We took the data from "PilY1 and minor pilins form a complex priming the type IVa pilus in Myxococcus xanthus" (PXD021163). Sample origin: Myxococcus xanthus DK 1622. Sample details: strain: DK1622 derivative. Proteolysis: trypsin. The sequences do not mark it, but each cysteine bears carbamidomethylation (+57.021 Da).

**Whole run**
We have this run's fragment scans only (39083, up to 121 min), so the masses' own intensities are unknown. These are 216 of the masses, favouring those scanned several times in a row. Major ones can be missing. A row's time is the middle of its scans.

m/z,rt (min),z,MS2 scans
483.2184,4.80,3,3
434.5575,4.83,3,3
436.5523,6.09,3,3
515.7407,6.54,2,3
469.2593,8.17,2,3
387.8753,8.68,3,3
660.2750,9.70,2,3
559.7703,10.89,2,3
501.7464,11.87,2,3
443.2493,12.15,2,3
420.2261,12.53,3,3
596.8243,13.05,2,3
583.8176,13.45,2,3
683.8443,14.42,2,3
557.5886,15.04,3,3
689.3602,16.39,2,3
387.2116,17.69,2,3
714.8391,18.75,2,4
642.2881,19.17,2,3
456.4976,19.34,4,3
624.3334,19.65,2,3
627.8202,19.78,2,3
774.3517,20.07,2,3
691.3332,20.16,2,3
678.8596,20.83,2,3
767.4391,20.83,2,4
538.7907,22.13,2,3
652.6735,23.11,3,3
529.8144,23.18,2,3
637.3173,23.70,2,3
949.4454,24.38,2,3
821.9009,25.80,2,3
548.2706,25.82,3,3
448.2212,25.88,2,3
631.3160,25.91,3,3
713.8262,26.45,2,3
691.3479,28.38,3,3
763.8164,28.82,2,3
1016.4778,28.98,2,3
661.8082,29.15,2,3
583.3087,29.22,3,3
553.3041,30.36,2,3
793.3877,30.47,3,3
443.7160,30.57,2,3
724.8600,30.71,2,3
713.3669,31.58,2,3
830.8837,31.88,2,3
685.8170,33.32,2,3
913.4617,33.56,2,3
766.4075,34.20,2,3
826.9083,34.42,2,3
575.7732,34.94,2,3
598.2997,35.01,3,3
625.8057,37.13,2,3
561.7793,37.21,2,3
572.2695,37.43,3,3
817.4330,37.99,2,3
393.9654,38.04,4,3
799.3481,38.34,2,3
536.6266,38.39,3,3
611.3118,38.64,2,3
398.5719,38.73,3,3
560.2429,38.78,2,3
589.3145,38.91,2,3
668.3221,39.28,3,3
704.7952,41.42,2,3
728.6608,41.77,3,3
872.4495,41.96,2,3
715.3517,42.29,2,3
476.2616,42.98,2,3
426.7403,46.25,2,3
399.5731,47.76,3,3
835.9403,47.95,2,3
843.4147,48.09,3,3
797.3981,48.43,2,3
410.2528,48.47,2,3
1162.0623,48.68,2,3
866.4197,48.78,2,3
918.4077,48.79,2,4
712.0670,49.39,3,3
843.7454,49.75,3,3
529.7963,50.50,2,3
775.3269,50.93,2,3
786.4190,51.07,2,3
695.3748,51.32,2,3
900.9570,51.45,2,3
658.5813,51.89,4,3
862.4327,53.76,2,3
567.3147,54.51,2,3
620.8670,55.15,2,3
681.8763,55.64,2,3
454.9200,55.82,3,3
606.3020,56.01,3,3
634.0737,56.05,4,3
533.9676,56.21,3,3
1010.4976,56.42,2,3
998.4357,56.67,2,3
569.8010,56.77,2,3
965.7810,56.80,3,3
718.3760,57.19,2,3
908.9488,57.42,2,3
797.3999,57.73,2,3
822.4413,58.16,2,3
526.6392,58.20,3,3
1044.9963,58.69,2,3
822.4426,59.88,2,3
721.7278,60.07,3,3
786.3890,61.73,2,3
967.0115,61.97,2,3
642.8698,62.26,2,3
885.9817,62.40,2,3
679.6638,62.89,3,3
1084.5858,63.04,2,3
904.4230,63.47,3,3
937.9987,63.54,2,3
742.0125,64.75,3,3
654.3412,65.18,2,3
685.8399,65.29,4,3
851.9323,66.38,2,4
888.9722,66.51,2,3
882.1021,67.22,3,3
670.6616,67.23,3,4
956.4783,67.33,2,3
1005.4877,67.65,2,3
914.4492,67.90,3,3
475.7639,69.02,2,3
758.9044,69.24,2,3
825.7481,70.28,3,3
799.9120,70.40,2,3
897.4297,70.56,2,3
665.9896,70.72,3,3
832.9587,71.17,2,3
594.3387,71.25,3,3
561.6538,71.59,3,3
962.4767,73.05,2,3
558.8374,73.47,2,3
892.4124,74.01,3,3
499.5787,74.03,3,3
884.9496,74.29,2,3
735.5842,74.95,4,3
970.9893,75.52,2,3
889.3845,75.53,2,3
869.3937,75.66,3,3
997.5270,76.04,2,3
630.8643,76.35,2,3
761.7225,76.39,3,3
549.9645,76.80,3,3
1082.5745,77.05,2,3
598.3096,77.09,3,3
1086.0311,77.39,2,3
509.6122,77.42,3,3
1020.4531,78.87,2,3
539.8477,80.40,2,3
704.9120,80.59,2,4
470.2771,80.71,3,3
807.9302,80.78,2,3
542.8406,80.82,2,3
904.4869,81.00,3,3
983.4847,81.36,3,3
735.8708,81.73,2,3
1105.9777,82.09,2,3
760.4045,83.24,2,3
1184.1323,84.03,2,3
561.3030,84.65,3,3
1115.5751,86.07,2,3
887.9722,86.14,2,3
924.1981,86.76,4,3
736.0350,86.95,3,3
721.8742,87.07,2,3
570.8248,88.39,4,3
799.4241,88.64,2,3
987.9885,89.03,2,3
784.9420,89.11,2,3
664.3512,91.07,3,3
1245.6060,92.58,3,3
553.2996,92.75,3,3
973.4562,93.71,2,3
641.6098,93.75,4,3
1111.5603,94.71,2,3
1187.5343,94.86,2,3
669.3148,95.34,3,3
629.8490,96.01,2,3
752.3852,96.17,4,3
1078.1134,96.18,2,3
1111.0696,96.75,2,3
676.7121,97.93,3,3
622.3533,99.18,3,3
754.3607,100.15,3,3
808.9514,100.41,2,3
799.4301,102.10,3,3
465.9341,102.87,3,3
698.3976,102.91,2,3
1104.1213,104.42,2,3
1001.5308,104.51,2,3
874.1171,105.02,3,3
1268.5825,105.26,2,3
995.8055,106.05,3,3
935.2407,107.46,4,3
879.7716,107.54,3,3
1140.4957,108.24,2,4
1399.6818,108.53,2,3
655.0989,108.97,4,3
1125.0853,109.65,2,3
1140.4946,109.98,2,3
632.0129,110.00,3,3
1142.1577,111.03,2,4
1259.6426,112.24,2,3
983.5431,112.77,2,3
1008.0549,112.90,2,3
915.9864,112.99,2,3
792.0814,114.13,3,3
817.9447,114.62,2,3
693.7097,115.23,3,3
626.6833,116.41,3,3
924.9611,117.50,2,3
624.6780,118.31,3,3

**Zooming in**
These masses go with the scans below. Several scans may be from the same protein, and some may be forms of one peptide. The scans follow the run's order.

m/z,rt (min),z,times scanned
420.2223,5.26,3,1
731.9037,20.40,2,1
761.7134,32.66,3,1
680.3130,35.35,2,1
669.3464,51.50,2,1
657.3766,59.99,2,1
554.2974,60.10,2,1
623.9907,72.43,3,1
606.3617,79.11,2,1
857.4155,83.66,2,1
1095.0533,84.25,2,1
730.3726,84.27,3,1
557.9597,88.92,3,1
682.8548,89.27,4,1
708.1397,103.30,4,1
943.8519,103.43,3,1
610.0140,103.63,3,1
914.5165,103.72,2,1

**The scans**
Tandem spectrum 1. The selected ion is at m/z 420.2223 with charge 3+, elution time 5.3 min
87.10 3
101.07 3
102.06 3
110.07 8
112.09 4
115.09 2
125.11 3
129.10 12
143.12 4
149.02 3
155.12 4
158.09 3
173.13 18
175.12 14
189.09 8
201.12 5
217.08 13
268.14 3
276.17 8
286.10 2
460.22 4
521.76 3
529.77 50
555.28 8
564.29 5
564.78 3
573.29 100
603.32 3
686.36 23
First choice: LSSERPASQQR - 0.90
Interpreted peaks:
- y10^2, 573.29
- y9^2, 529.77
- y6, 686.36
- a2, 173.13
- y1, 175.12
- int SE, 217.08
- int SE-CO, 189.09
- y10-H2O^2, 564.29
- b2, 201.12
- int SSER, 460.22
- imm. R-NH3, 112.09
- y10-NH3^2, 564.78
- imm. Q, 101.07
- imm. E, 102.06
- y1-NH3, 158.09

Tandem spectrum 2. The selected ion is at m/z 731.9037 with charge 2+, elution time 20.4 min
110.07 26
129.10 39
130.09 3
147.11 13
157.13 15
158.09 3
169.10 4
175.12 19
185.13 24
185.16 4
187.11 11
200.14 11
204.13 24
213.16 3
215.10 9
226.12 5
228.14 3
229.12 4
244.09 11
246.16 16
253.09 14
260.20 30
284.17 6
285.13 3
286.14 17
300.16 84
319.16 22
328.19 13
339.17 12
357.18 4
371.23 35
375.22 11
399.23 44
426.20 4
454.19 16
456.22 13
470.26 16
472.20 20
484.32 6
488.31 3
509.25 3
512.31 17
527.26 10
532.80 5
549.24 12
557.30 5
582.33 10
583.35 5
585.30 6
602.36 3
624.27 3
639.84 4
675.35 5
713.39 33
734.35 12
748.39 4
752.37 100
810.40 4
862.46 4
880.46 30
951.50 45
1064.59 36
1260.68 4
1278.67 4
First choice: LADVLAKPQAHDGK - 0.99
Interpreted peaks:
- y7, 752.37
- b3, 300.16
- y9, 951.50
- b4, 399.23
- y1-H2O, 129.10
- y10, 1064.59
- a4, 371.23
- y8, 880.46
- imm. H, 110.07
- y2, 204.13
- b2, 185.13
- y3, 319.16
- b5, 512.31
- int ADV, 286.14
- a2, 157.13
- int HD, 253.09
- int DVL, 328.19
- y1, 147.11
- y4, 456.22
- int PQAHD, 549.24
- y7-H2O, 734.35
- int AK, 200.14
- y2-NH3, 187.11
- y5, 527.26
- y11^2, 582.33
- int DV, 215.10
- a5, 484.32
- y10^2, 532.80
- int PQ, 226.12
- y13^2, 675.35
- b6, 583.35
- y12-H2O, 1260.68
- y12, 1278.67
- int VL-CO, 185.16
- y12^2, 639.84
- y8-H2O, 862.46
- int VL, 213.16
- y5-H2O, 509.25
- y1-NH3, 130.09

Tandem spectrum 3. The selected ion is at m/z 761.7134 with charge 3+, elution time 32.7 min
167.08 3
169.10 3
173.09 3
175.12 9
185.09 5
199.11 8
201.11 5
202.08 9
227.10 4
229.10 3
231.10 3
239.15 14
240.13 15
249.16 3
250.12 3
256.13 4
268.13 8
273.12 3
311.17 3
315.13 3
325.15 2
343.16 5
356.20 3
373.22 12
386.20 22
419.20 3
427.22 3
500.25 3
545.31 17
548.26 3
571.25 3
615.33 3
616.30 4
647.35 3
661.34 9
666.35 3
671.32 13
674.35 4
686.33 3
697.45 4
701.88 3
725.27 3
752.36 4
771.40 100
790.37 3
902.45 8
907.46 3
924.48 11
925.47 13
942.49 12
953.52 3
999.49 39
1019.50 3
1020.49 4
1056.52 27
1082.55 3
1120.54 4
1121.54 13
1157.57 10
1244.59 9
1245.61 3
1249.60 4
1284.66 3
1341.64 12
First choice: QKPTVETGTPSTGPMPETAPTR - 0.99
Interpreted peaks:
- y7, 771.40
- y9, 999.49
- y10, 1056.52
- y7^2, 386.20
- y5, 545.31
- b2-NH3, 240.13
- b2-H2O, 239.15
- b9-NH3, 925.47
- y13^2, 671.32
- y13, 1341.64
- b9, 942.49
- y3, 373.22
- b9-H2O, 924.48
- y11, 1157.57
- y1, 175.12
- y12, 1244.59
- y8, 902.45
- int PT, 199.11
- int PS, 185.09
- int PM-CO, 201.11
- int GTPS, 343.16
- int GTP, 256.13
- y6, 674.35
- int PE, 227.10
- int PS-H2O, 167.08
- int ET, 231.10
- int PSTGPM, 571.25
- b3-NH3^2, 169.10
- int PTVE, 427.22
- y9^2, 500.25
- b6-NH3, 666.35
- b13, 1284.66
- y3-NH3, 356.20
- int TA, 173.09
- int PM, 229.10

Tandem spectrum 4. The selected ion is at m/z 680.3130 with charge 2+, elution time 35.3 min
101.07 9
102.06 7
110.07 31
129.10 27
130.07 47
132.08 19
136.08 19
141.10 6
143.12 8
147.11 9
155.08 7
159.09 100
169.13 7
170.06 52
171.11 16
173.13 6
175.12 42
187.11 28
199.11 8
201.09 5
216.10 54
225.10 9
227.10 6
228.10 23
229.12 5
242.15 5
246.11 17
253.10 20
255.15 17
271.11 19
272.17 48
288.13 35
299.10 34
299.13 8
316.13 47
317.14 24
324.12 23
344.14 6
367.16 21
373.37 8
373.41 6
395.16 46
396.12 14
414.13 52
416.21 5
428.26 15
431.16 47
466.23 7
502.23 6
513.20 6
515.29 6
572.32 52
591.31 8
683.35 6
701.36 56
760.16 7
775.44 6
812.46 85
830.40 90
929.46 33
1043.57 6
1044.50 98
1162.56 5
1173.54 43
First choice: WEDVEEGSGVPR - 0.99
Interpreted peaks:
- imm. W, 159.09
- y10, 1044.50
- y8, 830.40
- y7, 701.36
- y6, 572.32
- y2, 272.17
- b3, 431.16
- b2, 316.13
- y11, 1173.54
- y1, 175.12
- a2, 288.13
- y9, 929.46
- y2-NH3, 255.15
- y4, 428.26
- imm. E, 102.06
- y7-H2O, 683.35
- int EDV, 344.14
- y5, 515.29
- int VE, 229.12

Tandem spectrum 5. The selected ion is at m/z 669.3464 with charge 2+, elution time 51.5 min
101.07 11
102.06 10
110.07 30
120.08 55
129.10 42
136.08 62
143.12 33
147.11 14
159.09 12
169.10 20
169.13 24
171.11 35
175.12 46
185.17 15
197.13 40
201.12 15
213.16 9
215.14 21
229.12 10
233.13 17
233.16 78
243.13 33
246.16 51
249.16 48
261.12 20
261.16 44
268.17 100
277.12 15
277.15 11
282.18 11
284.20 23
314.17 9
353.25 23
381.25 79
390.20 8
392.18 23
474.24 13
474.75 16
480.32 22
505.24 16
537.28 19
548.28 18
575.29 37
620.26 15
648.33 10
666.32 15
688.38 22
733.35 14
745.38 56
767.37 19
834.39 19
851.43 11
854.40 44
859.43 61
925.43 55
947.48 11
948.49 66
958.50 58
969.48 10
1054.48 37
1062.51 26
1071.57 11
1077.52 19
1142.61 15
First choice: IFEPYITANNR - 0.99
Interpreted peaks:
- a2, 233.16
- y8, 948.49
- imm. Y, 136.08
- imm. F, 120.08
- y1, 175.12
- b2, 261.16
- y5, 575.29
- y6, 688.38
- y9, 1077.52
- y8^2, 474.75
- y4, 474.24
- y7, 851.43
- imm. E, 102.06
- b3, 390.20
Likely also present: GLLEASTESAGFR (2+, m/z 669.34): b2 171.11, b3 284.20, y5 537.28, y6 666.32, y7 767.37, y8 854.40, y9 925.43, y10 1054.48

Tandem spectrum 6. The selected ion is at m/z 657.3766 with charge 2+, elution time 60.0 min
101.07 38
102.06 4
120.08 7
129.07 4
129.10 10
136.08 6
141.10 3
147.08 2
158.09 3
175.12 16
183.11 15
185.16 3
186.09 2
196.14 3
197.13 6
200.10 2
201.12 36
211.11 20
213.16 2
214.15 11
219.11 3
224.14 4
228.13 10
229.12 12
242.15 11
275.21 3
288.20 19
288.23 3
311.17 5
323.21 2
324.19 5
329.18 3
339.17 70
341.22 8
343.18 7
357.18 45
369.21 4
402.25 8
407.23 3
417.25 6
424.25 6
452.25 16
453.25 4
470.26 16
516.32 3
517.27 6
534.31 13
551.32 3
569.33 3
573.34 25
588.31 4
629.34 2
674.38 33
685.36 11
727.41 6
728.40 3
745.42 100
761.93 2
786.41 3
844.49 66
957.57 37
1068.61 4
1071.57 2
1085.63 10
First choice: EVQLVATGVELR - 0.99
Interpreted peaks:
- y7, 745.42
- b3-H2O, 339.17
- y8, 844.49
- b3, 357.18
- imm. Q, 101.07
- y9, 957.57
- a2, 201.12
- y6, 674.38
- y5, 573.34
- b2-H2O, 211.11
- y2, 288.20
- y1, 175.12
- b4, 470.26
- b4-H2O, 452.25
- y10-H2O^2, 534.31
- b2, 229.12
- int QL, 242.15
- int QL-CO, 214.15
- y10, 1085.63
- int VQ, 228.13
- int VQL, 341.22
- y3, 417.25
- y7-H2O, 727.41
- a1, 102.06
- y10-NH3, 1068.61
- y4, 516.32
- y7-NH3, 728.40
- int LV-CO, 185.16
- y1-NH3, 158.09
- b5-H2O, 551.32
- b5, 569.33
- a3, 329.18
- int LV, 213.16

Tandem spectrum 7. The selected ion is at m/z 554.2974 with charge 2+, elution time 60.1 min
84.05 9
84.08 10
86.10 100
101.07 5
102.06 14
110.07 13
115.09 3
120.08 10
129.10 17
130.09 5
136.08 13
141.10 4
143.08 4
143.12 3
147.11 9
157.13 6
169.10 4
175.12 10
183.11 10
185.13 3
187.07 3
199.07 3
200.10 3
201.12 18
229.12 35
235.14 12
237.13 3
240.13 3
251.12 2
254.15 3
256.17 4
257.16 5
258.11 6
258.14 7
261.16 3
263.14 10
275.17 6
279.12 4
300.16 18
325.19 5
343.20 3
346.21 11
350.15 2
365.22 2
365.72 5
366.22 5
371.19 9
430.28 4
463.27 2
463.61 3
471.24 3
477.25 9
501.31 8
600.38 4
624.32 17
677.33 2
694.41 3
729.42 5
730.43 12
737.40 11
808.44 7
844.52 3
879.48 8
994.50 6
First choice: LDAAIFMAQK - 0.99
Interpreted peaks:
- imm. L/I, 86.10
- b2, 229.12
- b3, 300.16
- a2, 201.12
- y5, 624.32
- y1-H2O, 129.10
- y6, 737.40
- y3, 346.21
- imm. K-NH3, 84.08
- imm. F, 120.08
- b4, 371.19
- imm. Q-NH3, 84.05
- y1, 147.11
- y4, 477.25
- y8, 879.48
- y2-NH3, 258.14
- y7, 808.44
- int DAA, 258.11
- y2, 275.17
- y9, 994.50
- int AI-CO, 157.13
- imm. Q, 101.07
- y1-NH3, 130.09
- y2-H2O, 257.16
- int AA, 143.08
- int FM, 279.12
- int AAI, 256.17
- int AQ, 200.10
- int AA-CO, 115.09
- int AI, 185.13
- int DA, 187.07
- a4, 343.20
- int IF, 261.16
- int FM-CO, 251.12
- int FMA, 350.15

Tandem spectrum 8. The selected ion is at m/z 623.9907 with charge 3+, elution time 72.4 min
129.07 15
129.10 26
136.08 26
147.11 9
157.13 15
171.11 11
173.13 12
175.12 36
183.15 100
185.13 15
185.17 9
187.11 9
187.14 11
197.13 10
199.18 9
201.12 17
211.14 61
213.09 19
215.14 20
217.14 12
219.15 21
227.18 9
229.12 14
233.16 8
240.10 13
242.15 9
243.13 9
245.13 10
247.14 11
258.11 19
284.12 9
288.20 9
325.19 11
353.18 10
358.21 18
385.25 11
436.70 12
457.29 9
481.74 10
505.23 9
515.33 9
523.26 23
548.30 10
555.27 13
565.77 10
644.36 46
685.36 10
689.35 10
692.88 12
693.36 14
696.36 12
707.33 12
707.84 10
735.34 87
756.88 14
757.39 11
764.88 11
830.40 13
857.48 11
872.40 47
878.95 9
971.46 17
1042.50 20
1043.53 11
First choice: PLFVEELAVHPDYQGR - 0.99
Interpreted peaks:
- a2, 183.15
- y6, 735.34
- b2, 211.14
- y7, 872.40
- y1, 175.12
- imm. Y, 136.08
- y4, 523.26
- int FV-CO, 219.15
- y9, 1042.50
- int EL-CO, 215.14
- int PD, 213.09
- b3, 358.21
- y8, 971.46
- int VE-CO, 201.12
- int LA, 185.13
- int LA-CO, 157.13
- y13^2, 756.88
- int VE, 229.12
- y14^2, 830.40
- y7^2, 436.70
- y12^2, 707.33
- int FV, 247.14
- int AV, 171.11
- b4, 457.29
- int FVEE, 505.23
- int EL, 243.13

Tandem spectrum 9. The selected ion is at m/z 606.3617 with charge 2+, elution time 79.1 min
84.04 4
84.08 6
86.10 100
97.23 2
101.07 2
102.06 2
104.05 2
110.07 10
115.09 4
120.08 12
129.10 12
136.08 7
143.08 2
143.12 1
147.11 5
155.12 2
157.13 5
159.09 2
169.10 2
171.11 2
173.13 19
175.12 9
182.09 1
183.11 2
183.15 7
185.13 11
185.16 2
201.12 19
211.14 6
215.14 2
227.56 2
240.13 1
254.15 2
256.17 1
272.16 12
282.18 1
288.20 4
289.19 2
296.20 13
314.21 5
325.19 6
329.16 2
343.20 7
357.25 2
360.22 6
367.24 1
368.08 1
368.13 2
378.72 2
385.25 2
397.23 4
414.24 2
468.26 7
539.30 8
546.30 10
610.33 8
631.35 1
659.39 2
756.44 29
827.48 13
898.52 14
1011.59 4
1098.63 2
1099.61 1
First choice: LSLAAPIWAAAK - 0.99
Interpreted peaks:
- imm. L/I, 86.10
- y7, 756.44
- a2, 173.13
- b2, 201.12
- y9, 898.52
- y8, 827.48
- b3-H2O, 296.20
- y1-H2O, 129.10
- y3-NH3, 272.16
- int LA, 185.13
- y5, 546.30
- int PIWAAA, 610.33
- int PIWAA, 539.30
- int APIW, 468.26
- y4-NH3, 343.20
- int PI-CO, 183.15
- imm. K-NH3, 84.08
- y4, 360.22
- int PI, 211.14
- int LA-CO, 157.13
- b3, 314.21
- y1, 147.11
- int AA-CO, 115.09
- y10, 1011.59
- int PIW, 397.23
- imm. W, 159.09
- b2-H2O, 183.11
- y3, 289.19
- int AP, 169.10
- y8^2, 414.24
- y7^2, 378.72
- y11, 1098.63
- b4, 385.25
- int AA, 143.08
- a4, 357.25
- y6, 659.39
- int WAA, 329.16
- int LAA, 256.17
- b4-H2O, 367.24
- int AAP, 240.13
- int API, 282.18

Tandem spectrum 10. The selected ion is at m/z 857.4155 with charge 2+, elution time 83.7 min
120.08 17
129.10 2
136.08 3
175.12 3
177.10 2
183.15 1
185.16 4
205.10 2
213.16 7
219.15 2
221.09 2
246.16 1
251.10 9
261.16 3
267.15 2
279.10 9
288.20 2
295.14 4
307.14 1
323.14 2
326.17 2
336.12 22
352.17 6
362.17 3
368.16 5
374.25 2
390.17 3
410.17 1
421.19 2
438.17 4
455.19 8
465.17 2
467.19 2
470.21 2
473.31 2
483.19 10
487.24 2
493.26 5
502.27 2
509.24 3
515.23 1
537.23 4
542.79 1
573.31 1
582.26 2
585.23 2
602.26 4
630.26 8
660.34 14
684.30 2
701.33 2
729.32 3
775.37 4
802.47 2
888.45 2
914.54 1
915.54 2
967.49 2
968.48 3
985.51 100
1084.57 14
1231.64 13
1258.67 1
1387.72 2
First choice: DYGFFVPLDSAGAQAR - 0.99
Interpreted peaks:
- y10, 985.51
- b3, 336.12
- imm. F, 120.08
- y11, 1084.57
- y7, 660.34
- y12, 1231.64
- b4, 483.19
- b2, 279.10
- a2, 251.10
- b5, 630.26
- a4, 455.19
- int GFF, 352.17
- int YGF, 368.16
- y10^2, 493.26
- int FF, 295.14
- y8, 775.37
- a5, 602.26
- y1, 175.12
- imm. Y, 136.08
- y10-NH3, 968.48
- b6, 729.32
- int FF-CO, 267.15
- int GF, 205.10
- y9, 888.45
- y5, 502.27
- y10-H2O, 967.49
- int YG, 221.09
- int PLD, 326.17
- a6, 701.33
- int GF-CO, 177.10
- b4-H2O, 465.17
- int YGFF, 515.23
- y11^2, 542.79
- y6, 573.31
- y2, 246.16

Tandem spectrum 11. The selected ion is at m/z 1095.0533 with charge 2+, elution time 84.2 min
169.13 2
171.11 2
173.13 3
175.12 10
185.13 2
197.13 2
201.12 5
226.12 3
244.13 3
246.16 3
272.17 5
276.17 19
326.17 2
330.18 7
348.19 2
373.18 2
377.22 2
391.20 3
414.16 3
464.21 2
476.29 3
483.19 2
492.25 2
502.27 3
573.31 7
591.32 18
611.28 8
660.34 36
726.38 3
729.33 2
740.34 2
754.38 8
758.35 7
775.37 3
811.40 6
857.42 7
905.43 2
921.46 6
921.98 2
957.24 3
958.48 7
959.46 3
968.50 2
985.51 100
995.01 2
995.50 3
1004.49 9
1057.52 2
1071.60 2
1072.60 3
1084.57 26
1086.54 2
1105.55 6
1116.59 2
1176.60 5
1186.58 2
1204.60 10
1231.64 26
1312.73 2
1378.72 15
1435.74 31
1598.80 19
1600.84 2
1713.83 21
Compared with scan 10, this peptide measures about 475.28 Da heavier. Recurring here: scan 10's y2, y5, y6, y7, y8, y10, y11 and y12. Shifted by that mass: that scan's b2 to 754.38 (b6 here), b3 to 811.40 (b7 here), b4 to 958.48 (b8 here), b5 to 1105.55 (b9 here), b6 to 1204.60 (b10 here).
First choice: VTFKDYGFFVPLDSAGAQAR - 0.99
Interpreted peaks:
- y10, 985.51
- y7, 660.34
- y14, 1435.74
- y12, 1231.64
- y11, 1084.57
- y16, 1713.83
- y15, 1598.80
- int FK, 276.17
- b5, 591.32
- y13, 1378.72
- b10, 1204.60
- y1, 175.12
- b6, 754.38
- y6, 573.31
- y8-NH3, 758.35
- y16^2, 857.42
- b3-H2O, 330.18
- b8, 958.48
- y17^2, 921.46
- b9, 1105.55
- b7, 811.40
- b2, 201.12
- a6, 726.38
- b4, 476.29
- int FKD, 391.20
- y5, 502.27
- a2, 173.13
- y2, 246.16
- int KD, 244.13
- y8, 775.37
- p-NH3^2, 1086.54
- int TFK, 377.22
- y18^2, 995.01
- int TFKD, 492.25
- int DYGF, 483.19
- b10-H2O, 1186.58
- int KDYG, 464.21
- int PLD, 326.17
- int VP-CO, 169.13
- int VP, 197.13
- b3, 348.19

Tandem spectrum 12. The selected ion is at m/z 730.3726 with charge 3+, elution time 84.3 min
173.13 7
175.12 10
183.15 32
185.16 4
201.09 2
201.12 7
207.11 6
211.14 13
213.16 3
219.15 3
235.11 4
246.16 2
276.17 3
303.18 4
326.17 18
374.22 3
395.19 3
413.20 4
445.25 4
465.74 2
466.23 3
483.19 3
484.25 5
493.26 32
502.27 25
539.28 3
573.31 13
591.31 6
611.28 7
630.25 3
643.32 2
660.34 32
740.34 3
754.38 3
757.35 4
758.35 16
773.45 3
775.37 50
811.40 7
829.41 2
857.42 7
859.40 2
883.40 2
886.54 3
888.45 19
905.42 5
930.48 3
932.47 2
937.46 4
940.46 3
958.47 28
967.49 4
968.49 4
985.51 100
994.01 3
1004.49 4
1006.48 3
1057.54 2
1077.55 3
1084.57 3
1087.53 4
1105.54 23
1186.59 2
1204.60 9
The same neutral mass as scan 11, at another charge and at about the same time. Shared peaks include scan 11's y2, y5, y6, y7, y8, y10, y11 and y16^2.
First choice: VTFKDYGFFVPLDSAGAQAR - 0.99
Interpreted peaks:
- y10, 985.51
- y8, 775.37
- y10^2, 493.26
- y7, 660.34
- int PL-CO, 183.15
- b8, 958.47
- y5, 502.27
- b9, 1105.54
- y9, 888.45
- int PLD, 326.17
- y6, 573.31
- int PL, 211.14
- y1, 175.12
- b10, 1204.60
- a2, 173.13
- b7, 811.40
- y16^2, 857.42
- b2, 201.12
- b5, 591.31
- y10-H2O^2, 484.25
- int PLDS, 413.20
- y10-NH3, 968.49
- b9-H2O, 1087.53
- y10-H2O, 967.49
- y4, 445.25
- b8-H2O, 940.46
- y3, 374.22
- int DYGF, 483.19
- int FK, 276.17
- y11, 1084.57
- a9, 1077.55
- b6, 754.38
- y2, 246.16
- b10-H2O, 1186.59
- y7-NH3, 643.32

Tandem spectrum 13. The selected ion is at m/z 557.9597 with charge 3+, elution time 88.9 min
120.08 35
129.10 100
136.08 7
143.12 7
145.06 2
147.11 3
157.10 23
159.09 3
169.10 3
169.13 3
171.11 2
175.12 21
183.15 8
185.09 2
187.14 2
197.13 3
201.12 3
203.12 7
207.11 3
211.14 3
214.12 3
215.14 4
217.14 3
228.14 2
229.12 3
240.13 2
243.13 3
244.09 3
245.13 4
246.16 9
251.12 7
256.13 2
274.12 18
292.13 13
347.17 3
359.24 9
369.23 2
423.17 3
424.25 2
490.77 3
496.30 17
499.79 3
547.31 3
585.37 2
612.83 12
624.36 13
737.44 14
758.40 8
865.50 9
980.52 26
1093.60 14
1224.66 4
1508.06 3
First choice: GVGSFMLDQLQHLAR - 0.99
Interpreted peaks:
- a2, 129.10
- imm. F, 120.08
- y8, 980.52
- b2, 157.10
- y1, 175.12
- int GSF-H2O, 274.12
- y4, 496.30
- y9, 1093.60
- y6, 737.44
- y5, 624.36
- int GSF, 292.13
- y10^2, 612.83
- y7, 865.50
- y3, 359.24
- y2, 246.16
- y13^2, 758.40
- int ML, 245.13
- y10, 1224.66
- int ML-CO, 217.14
- y9^2, 547.31
- int LD-CO, 201.12
- y8^2, 490.77
- int GSFM, 423.17
- int DQ, 244.09
- int LD, 229.12
- b3, 214.12
- y6^2, 369.23
- int GS, 145.06

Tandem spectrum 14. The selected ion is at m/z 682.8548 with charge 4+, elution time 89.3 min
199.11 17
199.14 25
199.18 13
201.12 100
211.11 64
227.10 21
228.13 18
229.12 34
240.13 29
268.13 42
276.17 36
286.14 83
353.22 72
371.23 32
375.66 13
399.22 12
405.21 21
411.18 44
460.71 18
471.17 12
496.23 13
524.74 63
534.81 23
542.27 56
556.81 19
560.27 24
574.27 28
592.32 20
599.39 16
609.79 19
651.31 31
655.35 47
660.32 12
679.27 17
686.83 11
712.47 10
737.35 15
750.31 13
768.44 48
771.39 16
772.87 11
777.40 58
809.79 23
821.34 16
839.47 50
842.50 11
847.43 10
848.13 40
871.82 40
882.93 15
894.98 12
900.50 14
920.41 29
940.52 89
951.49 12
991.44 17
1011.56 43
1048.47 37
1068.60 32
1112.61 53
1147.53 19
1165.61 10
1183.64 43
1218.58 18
First choice: EVGIPEEDAHAAVAGVATATALLHETR - 0.99
Interpreted peaks:
- a2, 201.12
- y8, 940.52
- b3, 286.14
- b2-H2O, 211.11
- y23^3, 777.40
- y4, 542.27
- y10, 1112.61
- y7, 839.47
- y6, 768.44
- y5, 655.35
- y11, 1183.64
- y9, 1011.56
- b3-H2O, 268.13
- y2, 276.17
- b2, 229.12
- a4, 371.23
- int PE, 227.10
- y3, 405.21
- y11^2, 592.32
- y10^2, 556.81
- int VAG, 228.13
- int PEEDAH, 679.27
- int PE-CO, 199.11
- int PEED, 471.17
- b4, 399.22

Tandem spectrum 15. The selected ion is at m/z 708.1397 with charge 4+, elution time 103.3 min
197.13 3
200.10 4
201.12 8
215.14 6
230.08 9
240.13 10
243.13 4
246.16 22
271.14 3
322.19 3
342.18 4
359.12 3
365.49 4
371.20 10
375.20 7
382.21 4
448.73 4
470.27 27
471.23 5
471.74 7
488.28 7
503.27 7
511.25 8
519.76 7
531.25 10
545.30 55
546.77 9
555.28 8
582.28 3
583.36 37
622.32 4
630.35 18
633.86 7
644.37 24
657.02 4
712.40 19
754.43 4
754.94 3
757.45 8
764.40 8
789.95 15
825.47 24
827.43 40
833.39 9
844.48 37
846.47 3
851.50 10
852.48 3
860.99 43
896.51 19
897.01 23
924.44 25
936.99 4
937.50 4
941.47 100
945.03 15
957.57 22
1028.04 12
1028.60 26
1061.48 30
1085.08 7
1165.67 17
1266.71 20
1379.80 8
First choice: RVDVLEDNPAAAAQITHALSLVGLEAR - 0.99
Interpreted peaks:
- b8, 941.47
- y5, 545.30
- y17^2, 860.99
- b7, 827.43
- y8, 844.48
- b5, 583.36
- b4, 470.27
- y10, 1028.60
- b8-NH3, 924.44
- y16^2, 825.47
- y6, 644.37
- y18^2 isotope, 897.01
- y9, 957.57
- y2, 246.16
- y12, 1266.71
- b6, 712.40
- y18^2, 896.51
- y19^3, 630.35
- y11, 1165.67
- y19^2, 945.03
- y15^2, 789.95
- b20-H2O^2, 1028.04
- int PAA, 240.13
- b3, 371.20
- int DN, 230.08
- b10-NH3^2, 546.77
- y7, 757.45
- y13, 1379.80
- int LS, 201.12
- b10^2, 555.28
- b9-NH3^2, 511.25
- y12^2, 633.86
- b9^2, 519.76
- y3, 375.20
- b21-NH3^2, 1085.08
- y4, 488.28
- int IT, 215.14
- b8^2, 471.23
- int PAAAA, 382.21
- int AQ, 200.10
- int LE, 243.13
- y14^2, 754.43
- b18^2, 936.99
- int AAAQ, 342.18
- int IT-H2O, 197.13
- b11-NH3^2, 582.28
- int AAQ, 271.14
- y17-NH3^2, 852.48
- int HAL, 322.19
- int EDN, 359.12

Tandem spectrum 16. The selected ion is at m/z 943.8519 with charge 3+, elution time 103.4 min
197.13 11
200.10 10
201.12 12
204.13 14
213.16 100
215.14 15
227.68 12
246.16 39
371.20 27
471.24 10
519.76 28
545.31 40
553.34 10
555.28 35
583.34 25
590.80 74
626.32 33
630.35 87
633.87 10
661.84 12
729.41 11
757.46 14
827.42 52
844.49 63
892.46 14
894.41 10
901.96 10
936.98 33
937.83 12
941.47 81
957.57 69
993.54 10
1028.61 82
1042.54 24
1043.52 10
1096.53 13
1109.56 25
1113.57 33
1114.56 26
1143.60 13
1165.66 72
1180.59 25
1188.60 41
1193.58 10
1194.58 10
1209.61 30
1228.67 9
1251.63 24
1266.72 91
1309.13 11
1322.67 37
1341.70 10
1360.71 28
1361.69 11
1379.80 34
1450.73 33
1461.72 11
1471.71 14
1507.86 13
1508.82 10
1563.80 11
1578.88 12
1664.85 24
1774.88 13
Same neutral mass as scan 15, at another charge and at about the same time. Recurring here: that scan's y7, y8, y9, y10, y11, y12, y12^2 and y13.
First choice: RVDVLEDNPAAAAQITHALSLVGLEAR - 0.90
Interpreted peaks:
- int VL, 213.16
- y12, 1266.72
- y10, 1028.61
- b8, 941.47
- b11^2, 590.80
- y11, 1165.66
- y9, 957.57
- y8, 844.49
- b7, 827.42
- y5, 545.31
- y2, 246.16
- b13, 1322.67
- b10^2, 555.28
- y13, 1379.80
- b18^2, 936.98
- b14, 1450.73
- b12^2, 626.32
- b9^2, 519.76
- b3, 371.20
- y11^2, 583.34
- b11, 1180.59
- b10, 1109.56
- b12, 1251.63
- b16, 1664.85
- int IT, 215.14
- b17-H2O^2, 892.46
- y7, 757.46
- y14, 1507.86
- int LS, 201.12
- y15, 1578.88
- b13^2, 661.84
- p-H2O^3, 937.83
- b15, 1563.80
- int IT-H2O, 197.13
- b19^2, 993.54
- int AQ, 200.10
- y12^2, 633.87
- b8^2, 471.24

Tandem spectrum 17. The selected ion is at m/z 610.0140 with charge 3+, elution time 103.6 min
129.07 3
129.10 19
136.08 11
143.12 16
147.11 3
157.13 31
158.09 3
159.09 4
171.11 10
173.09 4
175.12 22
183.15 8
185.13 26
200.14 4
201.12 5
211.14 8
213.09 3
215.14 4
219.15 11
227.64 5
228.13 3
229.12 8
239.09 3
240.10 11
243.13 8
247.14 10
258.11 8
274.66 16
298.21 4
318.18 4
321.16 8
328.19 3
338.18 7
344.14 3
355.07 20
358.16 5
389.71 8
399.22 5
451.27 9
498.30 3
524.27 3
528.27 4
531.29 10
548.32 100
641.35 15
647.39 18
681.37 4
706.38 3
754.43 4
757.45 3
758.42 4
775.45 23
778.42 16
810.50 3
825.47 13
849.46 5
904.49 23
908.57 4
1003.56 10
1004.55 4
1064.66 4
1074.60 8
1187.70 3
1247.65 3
First choice: ALLEDVLAVEQVPLYR - 0.99
Interpreted peaks:
- y4, 548.32
- a2, 157.13
- b2, 185.13
- y6, 775.45
- y7, 904.49
- y1, 175.12
- y5, 647.39
- int AV-CO, 143.12
- y4^2, 274.66
- b6, 641.35
- b8, 825.47
- imm. Y, 136.08
- int EQ-H2O, 240.10
- y4-NH3, 531.29
- int AV, 171.11
- y8, 1003.56
- y3, 451.27
- int EQ, 258.11
- y2-NH3, 321.16
- int VE, 229.12
- int PL-CO, 183.15
- int PL, 211.14
- int LE, 243.13
- y9, 1074.60
- y2, 338.18
- int VE-CO, 201.12
- int LED, 358.16
- int DVLA, 399.22
- b3, 298.21
- y6-NH3, 758.42
- b7, 754.43
- int QV-CO, 200.14
- int LE-CO, 215.14
- b5-H2O, 524.27
- int QV, 228.13
- int EDV, 344.14
- y1-NH3, 158.09
- int DVL, 328.19

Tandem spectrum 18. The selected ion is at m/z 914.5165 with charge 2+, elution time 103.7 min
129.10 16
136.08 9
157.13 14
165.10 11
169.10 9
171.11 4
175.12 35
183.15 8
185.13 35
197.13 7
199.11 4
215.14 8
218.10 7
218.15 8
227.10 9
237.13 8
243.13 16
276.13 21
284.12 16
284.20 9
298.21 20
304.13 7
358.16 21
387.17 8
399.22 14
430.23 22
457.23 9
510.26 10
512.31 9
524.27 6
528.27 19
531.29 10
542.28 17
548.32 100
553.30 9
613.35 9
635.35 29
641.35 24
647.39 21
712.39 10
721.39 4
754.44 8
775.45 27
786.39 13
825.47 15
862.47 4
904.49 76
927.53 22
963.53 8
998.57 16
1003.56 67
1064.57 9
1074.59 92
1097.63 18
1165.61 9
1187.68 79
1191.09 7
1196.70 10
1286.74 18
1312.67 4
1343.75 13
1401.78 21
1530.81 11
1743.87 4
Same neutral mass as scan 17, at another charge and at about the same time. Shared peaks include that scan's b8, y1, y4, y5, y6, y7, y8 and y9.
First choice: ALLEDVLAVEQVPLYR - 0.99
Interpreted peaks:
- y4, 548.32
- y9, 1074.59
- y10, 1187.68
- y7, 904.49
- y8, 1003.56
- b2, 185.13
- y1, 175.12
- y6, 775.45
- b6, 641.35
- int LED, 358.16
- y12, 1401.78
- y5, 647.39
- b3, 298.21
- y11, 1286.74
- b5, 542.28
- int LE, 243.13
- b8, 825.47
- a2, 157.13
- int DVLA, 399.22
- y13, 1530.81
- y4-NH3, 531.29
- int LEDV, 457.23
- imm. Y, 136.08
- int VLA, 284.20
- b7, 754.44
- int LE-CO, 215.14
- int VP, 197.13
- b5-H2O, 524.27
- int AV, 171.11

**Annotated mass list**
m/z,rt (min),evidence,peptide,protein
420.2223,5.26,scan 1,LSSERPASQQR,histidine kinase (Q1D3Y7)
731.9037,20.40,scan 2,LADVLAKPQAHDGK,DUF4920 domain-containing protein (Q1DCB1)
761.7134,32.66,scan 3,QKPTVETGTPSTGPMPETAPTR,"Acetyltransferase, GNAT family (Q1CZ60)"
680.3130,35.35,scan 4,WEDVEEGSGVPR,Oxidoreductase alpha (Molybdopterin) subunit (A0AAE6G1T4)
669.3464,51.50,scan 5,IFEPYITANNR,histidine kinase (Q1D3Y7)
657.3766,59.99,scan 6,EVQLVATGVELR,DUF4920 domain-containing protein (Q1DCB1)
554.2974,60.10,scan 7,LDAAIFMAQK,"Acetyltransferase, GNAT family (Q1CZ60)"
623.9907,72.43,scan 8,PLFVEELAVHPDYQGR,"Acetyltransferase, GNAT family (Q1CZ60)"
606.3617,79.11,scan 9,LSLAAPIWAAAK,histidine kinase (Q1D3Y7)
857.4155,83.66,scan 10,DYGFFVPLDSAGAQAR,DUF4920 domain-containing protein (Q1DCB1)
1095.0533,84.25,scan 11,VTFKDYGFFVPLDSAGAQAR,DUF4920 domain-containing protein (Q1DCB1)
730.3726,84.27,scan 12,VTFKDYGFFVPLDSAGAQAR,DUF4920 domain-containing protein (Q1DCB1)
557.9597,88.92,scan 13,GVGSFMLDQLQHLAR,"Acetyltransferase, GNAT family (Q1CZ60)"
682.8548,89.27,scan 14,EVGIPEEDAHAAVAGVATATALLHETR,DUSAM domain-containing protein (Q1DD95)
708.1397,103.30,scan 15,RVDVLEDNPAAAAQITHALSLVGLEAR,histidine kinase (Q1D3Y7)
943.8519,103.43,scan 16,RVDVLEDNPAAAAQITHALSLVGLEAR,histidine kinase (Q1D3Y7)
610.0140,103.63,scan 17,ALLEDVLAVEQVPLYR,DUSAM domain-containing protein (Q1DD95)
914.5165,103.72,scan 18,ALLEDVLAVEQVPLYR,DUSAM domain-containing protein (Q1DD95)

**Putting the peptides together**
- Scans 1, 5, 9, 15 and 16: 4 peptides of histidine kinase (MXAN_4465, Q1D3Y7). These scans cover residues 103-125, 206-216 and 401-427 of its 517 residues.
- Scans 2, 6, 10, 11 and 12: 4 peptides of DUF4920 domain-containing protein (MXAN_1455, Q1DCB1). These scans cover residues 107-120, 154-173 and 208-219 of its 220 residues.
- Scans 3, 7, 8 and 13: 4 peptides of Acetyltransferase, GNAT family (MXAN_6182, Q1CZ60). These scans cover residues 104-134, 164-173 and 190-211 of its 227 residues.
- Scans 14, 17 and 18: 2 peptides of DUSAM domain-containing protein (MXAN_1118, Q1DD95). These scans cover residues 39-65 and 96-111 of its 122 residues.